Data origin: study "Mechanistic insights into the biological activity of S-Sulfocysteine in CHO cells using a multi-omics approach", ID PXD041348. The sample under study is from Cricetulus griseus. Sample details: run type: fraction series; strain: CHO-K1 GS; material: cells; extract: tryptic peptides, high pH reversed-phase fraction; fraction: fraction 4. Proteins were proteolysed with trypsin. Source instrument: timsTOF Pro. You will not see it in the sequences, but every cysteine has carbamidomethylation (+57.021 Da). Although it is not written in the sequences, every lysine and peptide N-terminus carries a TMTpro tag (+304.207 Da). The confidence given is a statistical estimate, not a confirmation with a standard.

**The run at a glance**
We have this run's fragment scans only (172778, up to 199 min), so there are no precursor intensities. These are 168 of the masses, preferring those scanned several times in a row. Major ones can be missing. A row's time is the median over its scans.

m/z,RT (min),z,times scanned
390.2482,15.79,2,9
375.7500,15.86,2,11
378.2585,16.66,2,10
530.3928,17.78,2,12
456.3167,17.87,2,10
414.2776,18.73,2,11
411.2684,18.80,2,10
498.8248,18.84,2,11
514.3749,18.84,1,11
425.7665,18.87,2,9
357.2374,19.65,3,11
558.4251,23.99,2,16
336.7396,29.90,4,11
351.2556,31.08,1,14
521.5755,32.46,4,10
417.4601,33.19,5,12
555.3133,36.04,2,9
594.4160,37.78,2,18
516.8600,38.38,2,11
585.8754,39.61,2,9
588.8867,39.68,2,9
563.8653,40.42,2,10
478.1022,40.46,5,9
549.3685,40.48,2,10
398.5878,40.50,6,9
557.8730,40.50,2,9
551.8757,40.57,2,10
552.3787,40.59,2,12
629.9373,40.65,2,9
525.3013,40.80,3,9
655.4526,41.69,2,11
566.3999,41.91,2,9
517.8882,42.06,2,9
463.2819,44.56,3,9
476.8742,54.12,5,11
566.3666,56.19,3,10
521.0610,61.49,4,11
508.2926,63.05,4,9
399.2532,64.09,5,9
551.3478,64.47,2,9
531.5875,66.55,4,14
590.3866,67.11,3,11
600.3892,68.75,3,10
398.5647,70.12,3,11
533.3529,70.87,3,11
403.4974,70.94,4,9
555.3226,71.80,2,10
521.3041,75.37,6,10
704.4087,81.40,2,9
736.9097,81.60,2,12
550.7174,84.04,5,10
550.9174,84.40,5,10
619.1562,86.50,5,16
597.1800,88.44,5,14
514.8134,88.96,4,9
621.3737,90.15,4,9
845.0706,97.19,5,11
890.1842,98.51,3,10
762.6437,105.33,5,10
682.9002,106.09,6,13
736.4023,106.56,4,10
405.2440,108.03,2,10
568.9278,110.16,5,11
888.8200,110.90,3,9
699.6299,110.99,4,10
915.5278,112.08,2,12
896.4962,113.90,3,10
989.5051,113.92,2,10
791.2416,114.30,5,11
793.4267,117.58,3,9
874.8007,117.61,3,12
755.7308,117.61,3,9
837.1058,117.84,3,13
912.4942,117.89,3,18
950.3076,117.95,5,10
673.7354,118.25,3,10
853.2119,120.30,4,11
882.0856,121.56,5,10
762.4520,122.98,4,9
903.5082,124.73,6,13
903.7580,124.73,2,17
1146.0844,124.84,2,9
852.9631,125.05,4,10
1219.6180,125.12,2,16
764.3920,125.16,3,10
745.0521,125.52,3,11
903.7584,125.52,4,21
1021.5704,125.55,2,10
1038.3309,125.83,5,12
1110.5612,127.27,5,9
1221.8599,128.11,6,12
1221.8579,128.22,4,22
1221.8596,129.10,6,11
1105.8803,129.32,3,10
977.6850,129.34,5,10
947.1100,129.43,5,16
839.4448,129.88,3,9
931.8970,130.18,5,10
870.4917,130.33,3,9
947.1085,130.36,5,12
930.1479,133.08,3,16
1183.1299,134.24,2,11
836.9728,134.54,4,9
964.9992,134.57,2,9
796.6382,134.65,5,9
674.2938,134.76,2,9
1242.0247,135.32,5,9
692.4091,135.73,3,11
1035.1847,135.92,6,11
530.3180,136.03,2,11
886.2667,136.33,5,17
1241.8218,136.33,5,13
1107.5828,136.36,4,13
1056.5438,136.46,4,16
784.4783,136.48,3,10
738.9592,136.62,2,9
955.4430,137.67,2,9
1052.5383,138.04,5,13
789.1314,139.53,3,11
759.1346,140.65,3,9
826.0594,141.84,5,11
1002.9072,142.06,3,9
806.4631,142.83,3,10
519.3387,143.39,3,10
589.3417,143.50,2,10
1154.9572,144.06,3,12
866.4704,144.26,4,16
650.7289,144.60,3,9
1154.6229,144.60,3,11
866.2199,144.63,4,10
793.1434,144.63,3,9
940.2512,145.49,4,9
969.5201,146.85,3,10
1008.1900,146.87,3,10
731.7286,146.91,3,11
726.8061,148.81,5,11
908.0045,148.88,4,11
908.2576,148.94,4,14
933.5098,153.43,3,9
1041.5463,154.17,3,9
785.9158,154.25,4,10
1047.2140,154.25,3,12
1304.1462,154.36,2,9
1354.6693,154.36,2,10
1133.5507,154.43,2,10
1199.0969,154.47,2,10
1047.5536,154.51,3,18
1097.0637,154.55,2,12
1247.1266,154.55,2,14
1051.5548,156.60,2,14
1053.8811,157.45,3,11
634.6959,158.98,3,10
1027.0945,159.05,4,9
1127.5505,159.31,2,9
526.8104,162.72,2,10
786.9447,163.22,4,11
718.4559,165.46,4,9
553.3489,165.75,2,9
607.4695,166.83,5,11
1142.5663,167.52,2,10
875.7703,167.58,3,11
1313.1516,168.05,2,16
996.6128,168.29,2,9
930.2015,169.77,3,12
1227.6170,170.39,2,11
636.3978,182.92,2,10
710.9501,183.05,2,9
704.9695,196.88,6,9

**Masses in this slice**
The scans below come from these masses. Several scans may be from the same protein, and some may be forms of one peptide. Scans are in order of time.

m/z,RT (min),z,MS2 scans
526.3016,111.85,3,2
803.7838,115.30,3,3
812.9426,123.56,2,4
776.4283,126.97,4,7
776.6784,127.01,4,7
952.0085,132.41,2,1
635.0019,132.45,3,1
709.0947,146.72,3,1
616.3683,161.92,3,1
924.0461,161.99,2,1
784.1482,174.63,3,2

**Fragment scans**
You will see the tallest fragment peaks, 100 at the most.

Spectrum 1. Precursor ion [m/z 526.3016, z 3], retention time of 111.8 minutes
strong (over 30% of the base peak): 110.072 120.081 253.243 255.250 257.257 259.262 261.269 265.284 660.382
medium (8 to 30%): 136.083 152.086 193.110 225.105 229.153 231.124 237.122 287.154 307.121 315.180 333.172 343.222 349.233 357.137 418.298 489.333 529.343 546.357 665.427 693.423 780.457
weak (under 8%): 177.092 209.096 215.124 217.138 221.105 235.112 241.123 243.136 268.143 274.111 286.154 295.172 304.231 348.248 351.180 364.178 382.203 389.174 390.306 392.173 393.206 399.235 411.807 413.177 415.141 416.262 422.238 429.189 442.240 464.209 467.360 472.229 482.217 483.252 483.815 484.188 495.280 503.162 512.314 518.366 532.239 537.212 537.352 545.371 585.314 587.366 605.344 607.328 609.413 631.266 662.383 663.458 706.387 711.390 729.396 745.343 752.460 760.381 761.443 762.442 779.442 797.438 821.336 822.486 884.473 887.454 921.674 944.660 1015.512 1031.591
Sequence: LAGFSHMLIQR
Posterior probability: 99%
Other candidates: nothing close
Source protein: Alpha-mannosidase (Man2a1, A0A8C2LPL6)
Matched peaks: imm(H) (110.072) | imm(F) (120.081) | y2-NH3 (286.154) | a1 (390.306) | y3-NH3 (399.235) | y3 (416.262) | b1 (418.298) | internal-GFSH (429.189) | b2 (489.333) | y4-NH3 (512.314) | a3 (518.366) | y4 (529.343) | b3 (546.357) | y5 (660.382) | a4 (665.427) | b4 (693.423) | a5 (752.460) | b5-H2O (762.442) | b5 (780.457) | y6 (797.438) | y7 (884.473)

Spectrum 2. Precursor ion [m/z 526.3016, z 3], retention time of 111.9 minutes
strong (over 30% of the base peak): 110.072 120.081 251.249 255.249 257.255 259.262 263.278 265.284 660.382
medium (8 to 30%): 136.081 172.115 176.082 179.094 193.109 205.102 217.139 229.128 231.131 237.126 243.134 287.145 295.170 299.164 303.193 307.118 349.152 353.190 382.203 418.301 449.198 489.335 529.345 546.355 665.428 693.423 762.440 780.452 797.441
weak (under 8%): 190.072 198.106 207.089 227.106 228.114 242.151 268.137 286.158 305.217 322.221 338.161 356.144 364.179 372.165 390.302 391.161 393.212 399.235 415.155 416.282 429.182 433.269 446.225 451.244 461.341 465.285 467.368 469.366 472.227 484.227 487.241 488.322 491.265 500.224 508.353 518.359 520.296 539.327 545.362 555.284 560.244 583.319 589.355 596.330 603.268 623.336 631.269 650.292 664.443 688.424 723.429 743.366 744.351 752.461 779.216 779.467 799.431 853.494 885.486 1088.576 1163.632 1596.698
Same precursor as scan 1 and at about the same time. The peaks in common include scan 1's b1, b2, b3, b4, b5, y4, y5 and y6.
Sequence: LAGFSHMLIQR
Posterior probability: 99%
Other candidates: nothing close
Source protein: Alpha-mannosidase (Man2a1, A0A8C2LPL6)
Matched peaks: imm(H) (110.072) | imm(F) (120.081) | internal-FSH (372.165) | a1 (390.302) | y3-NH3 (399.235) | b1 (418.301) | a2 (461.341) | b2 (489.335) | a3 (518.359) | parent-H2O^3+ (520.296) | y4 (529.345) | b3 (546.355) | y5 (660.382) | a4 (665.428) | b4 (693.423) | a5 (752.461) | b5-H2O (762.440) | b5 (780.452) | y6 (797.441) | y9 (1088.576)

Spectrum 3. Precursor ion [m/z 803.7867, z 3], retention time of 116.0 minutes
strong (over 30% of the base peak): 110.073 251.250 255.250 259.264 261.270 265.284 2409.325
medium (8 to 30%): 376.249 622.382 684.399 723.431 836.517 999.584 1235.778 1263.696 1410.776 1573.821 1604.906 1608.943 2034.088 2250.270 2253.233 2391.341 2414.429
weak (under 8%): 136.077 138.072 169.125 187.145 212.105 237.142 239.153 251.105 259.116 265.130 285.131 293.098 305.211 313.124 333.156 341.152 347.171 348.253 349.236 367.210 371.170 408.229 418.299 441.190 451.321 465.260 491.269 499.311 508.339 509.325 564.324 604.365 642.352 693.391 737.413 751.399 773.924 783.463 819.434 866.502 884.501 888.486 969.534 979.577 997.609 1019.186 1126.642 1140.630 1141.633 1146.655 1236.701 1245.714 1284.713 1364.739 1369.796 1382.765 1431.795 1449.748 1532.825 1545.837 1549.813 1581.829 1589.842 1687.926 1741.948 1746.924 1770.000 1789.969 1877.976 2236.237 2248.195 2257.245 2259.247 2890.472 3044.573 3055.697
Sequence: APPNVTLEHFYLTNGK
Posterior probability: 99%
Other candidates: nothing close
Source protein: Ceramide synthase 2 (H671_1g1446, A0A2Z6L8P9)
Matched peaks: imm(H) (110.073) | imm(Y) (136.077) | tag ion (305.211) | a1 (348.253) | b1 (376.249) | y1 (451.321) | y2 (508.339) | y3 (622.382) | y8^2+ (642.352) | b4 (684.399) | y4 (723.431) | b5 (783.463) | y5 (836.517) | b6-H2O (866.502) | b6 (884.501) | b7-H2O (979.577) | b7 (997.609) | y6 (999.584) | b8 (1126.642) | y7 (1146.655) | b9-H2O (1245.714) | b9 (1263.696) | a10 (1382.765) | b10 (1410.776) | a11 (1545.837) | b11 (1573.821) | y15 (2034.088) | parent (2409.325)

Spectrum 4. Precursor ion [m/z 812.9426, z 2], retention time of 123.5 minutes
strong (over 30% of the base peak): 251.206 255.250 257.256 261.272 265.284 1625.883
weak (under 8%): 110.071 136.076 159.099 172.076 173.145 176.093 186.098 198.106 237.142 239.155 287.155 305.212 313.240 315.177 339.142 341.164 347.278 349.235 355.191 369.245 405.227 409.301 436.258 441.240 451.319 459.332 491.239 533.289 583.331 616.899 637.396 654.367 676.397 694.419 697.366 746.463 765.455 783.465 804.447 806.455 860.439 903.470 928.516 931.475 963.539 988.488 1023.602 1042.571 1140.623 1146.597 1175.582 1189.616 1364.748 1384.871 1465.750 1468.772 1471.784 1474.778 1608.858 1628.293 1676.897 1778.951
Sequence: MFNYAGWK
Posterior probability: 90%
Other candidates: nothing close
Source protein: Ceramide synthase 2 (H671_1g1446, A0A2Z6L8P9)
Matched peaks: imm(Y) (136.076) | tag ion (305.212) | b1 (436.258) | y1 (451.319) | b2 (583.331) | y2 (637.396) | y3 (694.419) | b3 (697.366) | y4 (765.455) | b4 (860.439) | a5 (903.470) | y5 (928.516) | b5 (931.475) | b6 (988.488) | y6 (1042.571) | y7 (1189.616)

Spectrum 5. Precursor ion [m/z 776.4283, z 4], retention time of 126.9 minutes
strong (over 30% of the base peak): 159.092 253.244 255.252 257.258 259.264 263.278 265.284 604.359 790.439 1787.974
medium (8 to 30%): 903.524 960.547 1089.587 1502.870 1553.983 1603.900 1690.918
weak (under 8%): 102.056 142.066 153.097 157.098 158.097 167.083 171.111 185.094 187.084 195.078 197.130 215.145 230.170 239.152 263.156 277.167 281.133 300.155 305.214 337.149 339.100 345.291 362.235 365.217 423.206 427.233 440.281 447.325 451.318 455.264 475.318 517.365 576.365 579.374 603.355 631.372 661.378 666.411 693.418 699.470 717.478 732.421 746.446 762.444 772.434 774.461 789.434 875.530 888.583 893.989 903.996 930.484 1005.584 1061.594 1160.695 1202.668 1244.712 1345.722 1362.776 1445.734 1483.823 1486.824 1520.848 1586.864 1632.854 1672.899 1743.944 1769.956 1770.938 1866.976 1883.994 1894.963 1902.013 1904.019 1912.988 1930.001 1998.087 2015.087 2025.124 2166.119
Sequence: GLEWIGEINPDSSTINYTPFLK
Posterior probability: 90%
Other candidates: nothing close
Matched peaks: imm(E) (102.056) | imm(W) (159.092) | internal-IGE (300.155) | tag ion (305.214) | b1 (362.235) | a2 (447.325) | y1 (451.318) | b2 (475.318) | a3 (576.365) | b3 (604.359) | a4 (762.444) | b4-H2O (772.434) | b4 (790.439) | a5 (875.530) | b5 (903.524) | b6 (960.547) | a7 (1061.594) | b7 (1089.587) | b8 (1202.668)

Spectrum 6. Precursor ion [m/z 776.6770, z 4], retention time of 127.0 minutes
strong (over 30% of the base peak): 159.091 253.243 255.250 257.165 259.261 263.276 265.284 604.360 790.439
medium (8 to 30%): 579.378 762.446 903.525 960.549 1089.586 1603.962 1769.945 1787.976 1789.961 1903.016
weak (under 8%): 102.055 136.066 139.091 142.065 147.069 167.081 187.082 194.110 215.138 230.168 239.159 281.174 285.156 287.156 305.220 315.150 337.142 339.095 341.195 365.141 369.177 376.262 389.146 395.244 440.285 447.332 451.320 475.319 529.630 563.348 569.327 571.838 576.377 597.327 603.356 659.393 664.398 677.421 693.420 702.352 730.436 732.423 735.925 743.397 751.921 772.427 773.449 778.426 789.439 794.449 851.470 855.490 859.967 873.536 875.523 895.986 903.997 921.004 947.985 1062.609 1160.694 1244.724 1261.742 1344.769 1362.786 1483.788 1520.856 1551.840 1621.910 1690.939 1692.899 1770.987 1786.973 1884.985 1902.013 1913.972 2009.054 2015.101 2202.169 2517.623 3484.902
Sequence: GLEWIGEINPDSSTINYTPFLK as its M+1 isotope
Posterior probability: 70%
Other candidates: none of these (confidence 30%)
Matched peaks: imm(E) (102.055) | imm(W) (159.091) | y1 (451.320) | b2 (475.319) | b3 (604.360) | a4 (762.446) | b4-H2O (772.427) | b4 (790.439) | b5 (903.525) | b6 (960.549) | b7 (1089.586) | parent^2+ (1551.840) | y13-NH3 (1769.945) | y13 (1786.973) | y13 iso1 (1787.976)

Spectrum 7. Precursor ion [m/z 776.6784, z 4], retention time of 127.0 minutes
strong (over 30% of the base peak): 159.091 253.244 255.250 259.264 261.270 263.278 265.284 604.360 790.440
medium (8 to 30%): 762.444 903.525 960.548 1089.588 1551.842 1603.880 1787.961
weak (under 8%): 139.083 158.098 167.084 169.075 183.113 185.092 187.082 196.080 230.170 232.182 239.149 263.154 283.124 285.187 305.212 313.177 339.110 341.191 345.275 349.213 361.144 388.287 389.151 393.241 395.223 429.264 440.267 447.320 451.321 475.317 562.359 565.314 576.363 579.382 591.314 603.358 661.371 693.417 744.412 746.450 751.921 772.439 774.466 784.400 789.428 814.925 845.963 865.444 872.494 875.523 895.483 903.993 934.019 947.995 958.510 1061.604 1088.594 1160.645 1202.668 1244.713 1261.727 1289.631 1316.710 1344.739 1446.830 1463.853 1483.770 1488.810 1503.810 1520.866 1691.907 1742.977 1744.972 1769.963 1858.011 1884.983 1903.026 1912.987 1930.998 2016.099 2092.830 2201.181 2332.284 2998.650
Sequence: GLEWIGEINPDSSTINYTPFLK as its M+1 isotope
Posterior probability: 75%
Other candidates: GLEWIGEINPDSSTIN(deam)YTPFLK (confidence 10%)
The extra dalton could be deamidation or an isotope peak.
Matched peaks, taking the likeliest candidate: imm(W) (159.091) | tag ion (305.212) | a2 (447.320) | y1 (451.321) | b2 (475.317) | a3 (576.363) | b3 (604.360) | y10^2+ (744.412) | a4 (762.444) | b4-H2O (772.439) | b4 (790.440) | a5 (875.523) | b5 (903.525) | b6 (960.548) | b7 (1089.588) | b8 (1202.668) | b9 (1316.710)

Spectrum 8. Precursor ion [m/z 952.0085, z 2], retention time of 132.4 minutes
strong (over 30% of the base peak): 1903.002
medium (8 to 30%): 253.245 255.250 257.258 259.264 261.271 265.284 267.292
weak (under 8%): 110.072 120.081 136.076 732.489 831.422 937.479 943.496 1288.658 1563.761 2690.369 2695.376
Sequence: FYTDLNGFQIQPR
Posterior probability: 60%
Other candidates: none of these (confidence 40%)
Source protein: Alpha-mannosidase (Man2a1, A0A8C2LPL6), if the peptide is right
Matched peaks: imm(F) (120.081) | imm(Y) (136.076) | b4 (831.422) | parent-NH3^2+ (943.496) | y11 (1288.658) | parent (1903.002)

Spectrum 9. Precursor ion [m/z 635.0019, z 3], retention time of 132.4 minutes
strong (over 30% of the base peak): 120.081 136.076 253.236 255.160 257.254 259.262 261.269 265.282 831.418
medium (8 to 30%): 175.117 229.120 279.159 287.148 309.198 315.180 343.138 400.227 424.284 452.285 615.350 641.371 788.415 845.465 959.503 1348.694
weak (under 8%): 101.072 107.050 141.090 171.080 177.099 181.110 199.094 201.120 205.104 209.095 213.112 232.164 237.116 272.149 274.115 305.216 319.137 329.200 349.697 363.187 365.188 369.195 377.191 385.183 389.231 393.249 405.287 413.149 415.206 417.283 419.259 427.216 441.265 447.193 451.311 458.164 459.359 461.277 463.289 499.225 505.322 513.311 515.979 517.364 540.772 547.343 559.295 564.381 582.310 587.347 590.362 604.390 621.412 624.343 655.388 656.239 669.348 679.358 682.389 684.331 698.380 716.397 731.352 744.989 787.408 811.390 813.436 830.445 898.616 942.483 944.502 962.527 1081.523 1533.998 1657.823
Sequence: FYTDLNGFQIQPR
Posterior probability: 99%
Other candidates: nothing close
Source protein: Alpha-mannosidase (Man2a1, A0A8C2LPL6)
Matched peaks: imm(Q) (101.072) | imm(F) (120.081) | imm(Y) (136.076) | y1 (175.117) | tag ion (305.216) | internal-NGF (319.137) | y3 (400.227) | a1 (424.284) | b1 (452.285) | y4 (513.311) | a2 (587.347) | b2 (615.350) | y5-NH3 (624.343) | y5 (641.371) | b3-H2O (698.380) | b3 (716.397) | b4 (831.418) | y7 (845.465) | y8-NH3 (942.483) | b5 (944.502) | y8 (959.503)

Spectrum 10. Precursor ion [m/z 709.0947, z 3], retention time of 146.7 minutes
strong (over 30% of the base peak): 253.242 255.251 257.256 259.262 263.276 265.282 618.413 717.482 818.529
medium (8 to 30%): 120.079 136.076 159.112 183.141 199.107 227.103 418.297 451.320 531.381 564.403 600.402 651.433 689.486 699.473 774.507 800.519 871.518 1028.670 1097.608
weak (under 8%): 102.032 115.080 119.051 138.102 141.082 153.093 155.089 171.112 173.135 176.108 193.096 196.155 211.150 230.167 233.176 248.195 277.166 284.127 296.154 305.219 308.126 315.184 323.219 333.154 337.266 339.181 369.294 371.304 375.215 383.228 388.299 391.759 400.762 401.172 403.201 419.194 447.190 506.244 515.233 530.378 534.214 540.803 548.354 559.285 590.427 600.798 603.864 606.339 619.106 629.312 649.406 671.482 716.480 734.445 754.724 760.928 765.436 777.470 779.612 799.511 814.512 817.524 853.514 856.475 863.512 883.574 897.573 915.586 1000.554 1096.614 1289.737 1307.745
Sequence: LLSVTPIPEGYSIK
Posterior probability: 99%
Other candidates: nothing close
Source protein: Adipose-secreted signaling protein (Adissp, G3H427)
Matched peaks: imm(Y) (136.076) | internal-GYS (308.126) | b1 (418.297) | y1 (451.320) | b2 (531.381) | internal-PEGYS (534.214) | y7-NH3^2+ (540.803) | y2 (564.403) | a3 (590.427) | b3-H2O (600.402) | b3 (618.413) | y3 (651.433) | a4 (689.486) | b4-H2O (699.473) | b4 (717.482) | b5-H2O (800.519) | b5 (818.529) | y5-H2O (853.514) | y5 (871.518) | b6-H2O (897.573) | b6 (915.586) | y6 (1000.554) | b7 (1028.670) | y7 (1097.608) | y9-H2O (1289.737) | y9 (1307.745)

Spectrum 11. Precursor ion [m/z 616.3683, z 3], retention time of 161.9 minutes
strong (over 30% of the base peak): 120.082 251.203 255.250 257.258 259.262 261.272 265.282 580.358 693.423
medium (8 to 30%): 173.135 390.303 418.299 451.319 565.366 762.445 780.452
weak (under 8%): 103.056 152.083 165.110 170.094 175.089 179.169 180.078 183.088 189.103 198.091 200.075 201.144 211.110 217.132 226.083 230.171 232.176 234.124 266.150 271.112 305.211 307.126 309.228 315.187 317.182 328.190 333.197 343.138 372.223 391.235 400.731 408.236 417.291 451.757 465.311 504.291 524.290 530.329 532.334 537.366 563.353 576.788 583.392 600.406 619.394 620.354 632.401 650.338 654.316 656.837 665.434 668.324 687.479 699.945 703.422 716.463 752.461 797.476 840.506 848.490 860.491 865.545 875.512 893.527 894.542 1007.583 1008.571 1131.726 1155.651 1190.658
Sequence: LFQSLNFLEK
Posterior probability: 99%
Other candidates: nothing close
Source protein: Alpha-mannosidase (Man2a1, A0A8C2LPL6)
Matched peaks: imm(F) (120.082) | tag ion (305.211) | a1 (390.303) | b1 (418.299) | y1 (451.319) | a2 (537.366) | b2 (565.366) | y2 (580.358) | a3 (665.434) | b3 (693.423) | a4 (752.461) | b4-H2O (762.445) | b4 (780.452) | y4 (840.506) | a5 (865.545) | b5 (893.527) | b6 (1007.583)

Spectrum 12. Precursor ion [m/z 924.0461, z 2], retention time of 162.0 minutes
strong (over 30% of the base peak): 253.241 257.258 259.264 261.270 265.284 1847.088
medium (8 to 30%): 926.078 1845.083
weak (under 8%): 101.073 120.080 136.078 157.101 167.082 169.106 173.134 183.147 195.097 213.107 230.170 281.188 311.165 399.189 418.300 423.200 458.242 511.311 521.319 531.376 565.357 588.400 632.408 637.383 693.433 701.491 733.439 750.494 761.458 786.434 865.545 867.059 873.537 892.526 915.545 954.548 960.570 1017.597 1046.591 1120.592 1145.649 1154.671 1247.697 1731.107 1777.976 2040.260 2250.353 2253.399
Same neutral mass as scan 11, at another charge and at about the same time. The peaks in common include that scan's b1, b2 and b3.
Sequence: LFQSLNFLEK
Posterior probability: 90%
Other candidates: nothing close
Source protein: Alpha-mannosidase (Man2a1, A0A8C2LPL6)
Matched peaks: imm(F) (120.080) | b1 (418.300) | b2 (565.357) | b3 (693.433) | parent-NH3^2+ (915.545) | y5 (954.548) | b7 (1154.671) | parent (1847.088)

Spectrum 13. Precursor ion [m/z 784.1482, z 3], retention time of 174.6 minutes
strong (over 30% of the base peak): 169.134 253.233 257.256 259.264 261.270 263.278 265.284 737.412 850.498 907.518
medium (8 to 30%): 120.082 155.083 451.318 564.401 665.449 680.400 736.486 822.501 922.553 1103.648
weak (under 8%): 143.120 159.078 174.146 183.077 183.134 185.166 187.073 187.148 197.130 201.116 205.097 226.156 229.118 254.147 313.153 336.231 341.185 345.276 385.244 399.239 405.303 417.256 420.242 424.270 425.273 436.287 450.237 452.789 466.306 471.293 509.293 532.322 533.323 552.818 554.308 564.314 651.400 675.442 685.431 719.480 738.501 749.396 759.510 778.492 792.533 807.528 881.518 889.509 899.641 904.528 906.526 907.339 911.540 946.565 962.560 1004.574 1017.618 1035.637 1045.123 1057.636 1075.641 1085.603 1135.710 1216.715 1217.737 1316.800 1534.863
Sequence: DIFGLGPVLVLDAATLK
Posterior probability: 99%
Other candidates: nothing close
Source protein: Interferon-related developmental regulator 2 (Ifrd2, A0A8C2LXX2)
Matched peaks: imm(F) (120.082) | internal-GP (155.083) | internal-PV-CO (169.134) | internal-DA (187.073) | internal-PV (197.130) | internal-FG (205.097) | internal-LD (229.118) | internal-GPV (254.147) | b1 (420.242) | y1 (451.318) | b2 (533.323) | y2 (564.401) | y3 (665.449) | b3 (680.400) | y4 (736.486) | b4 (737.412) | y5 (807.528) | a5 (822.501) | b5 (850.498) | b6-H2O (889.509) | y6-H2O (904.528) | b6 (907.518) | y6 (922.553) | b7 (1004.574) | y7-H2O (1017.618) | y7 (1035.637) | a8 (1075.641) | b8 (1103.648) | b9 (1216.715)

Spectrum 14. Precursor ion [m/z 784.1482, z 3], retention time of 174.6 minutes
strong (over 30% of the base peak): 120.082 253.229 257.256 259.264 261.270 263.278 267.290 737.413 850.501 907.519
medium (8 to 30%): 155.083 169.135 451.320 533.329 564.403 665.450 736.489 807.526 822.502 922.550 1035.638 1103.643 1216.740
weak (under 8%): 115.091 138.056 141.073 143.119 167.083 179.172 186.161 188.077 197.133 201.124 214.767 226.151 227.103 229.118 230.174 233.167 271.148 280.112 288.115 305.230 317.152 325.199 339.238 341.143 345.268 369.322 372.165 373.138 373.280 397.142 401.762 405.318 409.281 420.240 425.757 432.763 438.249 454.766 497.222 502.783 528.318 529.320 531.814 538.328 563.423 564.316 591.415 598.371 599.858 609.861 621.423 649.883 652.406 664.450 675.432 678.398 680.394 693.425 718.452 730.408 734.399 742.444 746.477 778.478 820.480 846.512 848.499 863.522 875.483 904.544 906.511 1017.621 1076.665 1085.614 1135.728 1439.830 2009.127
Same precursor as scan 13 and at about the same time. Recurring here: that scan's b9, y1, y2, y3, y4, y5, y6 and y7.
Sequence: DIFGLGPVLVLDAATLK
Posterior probability: 99%
Other candidates: nothing close
Source protein: Interferon-related developmental regulator 2 (Ifrd2, A0A8C2LXX2)
Matched peaks: imm(F) (120.082) | internal-GP (155.083) | internal-LD-CO (201.124) | internal-LD (229.118) | internal-PVLV (409.281) | b1 (420.240) | y1 (451.320) | b2 (533.329) | y2 (564.403) | a3 (652.406) | y3 (665.450) | b3 (680.394) | y4 (736.489) | b4 (737.413) | parent-NH3^3+ (778.478) | y5 (807.526) | a5 (822.502) | b5 (850.501) | y6-H2O (904.544) | b6 (907.519) | y6 (922.550) | y7-H2O (1017.621) | y7 (1035.638) | b8 (1103.643) | b9 (1216.740)

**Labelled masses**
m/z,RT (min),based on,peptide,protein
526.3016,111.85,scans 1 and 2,LAGFSHMLIQR,Man2a1
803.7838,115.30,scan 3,APPNVTLEHFYLTNGK,Ceramide synthase 2 (A0A2Z6L8P9)
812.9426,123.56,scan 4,MFNYAGWK,Ceramide synthase 2 (A0A2Z6L8P9)
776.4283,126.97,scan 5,GLEWIGEINPDSSTINYTPFLK,-
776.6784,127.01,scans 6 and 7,GLEWIGEINPDSSTINYTPFLK as its M+1 isotope (uncertain),-
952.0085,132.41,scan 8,FYTDLNGFQIQPR (uncertain),"Man2a1, if the peptide is right"
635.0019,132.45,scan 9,FYTDLNGFQIQPR,Man2a1
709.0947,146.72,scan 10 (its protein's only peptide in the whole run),LLSVTPIPEGYSIK,Adissp (rests on one peptide)
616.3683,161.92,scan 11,LFQSLNFLEK,Man2a1
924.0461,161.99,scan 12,LFQSLNFLEK,Man2a1
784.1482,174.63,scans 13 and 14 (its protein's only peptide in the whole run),DIFGLGPVLVLDAATLK,Ifrd2 (rests on one peptide)

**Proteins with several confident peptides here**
- Scans 1, 2, 9, 11 and 12: 3 peptides of Alpha-mannosidase (Man2a1, A0A8C2LPL6). These scans cover residues 302-312, 587-596 and 892-904 of its 1147 residues. Scan 8 may belong here too.
- Scans 3 and 4: 2 peptides of Ceramide synthase 2 (H671_1g1446, A0A2Z6L8P9). These scans cover residues 86-101 and 259-266 of its 388 residues.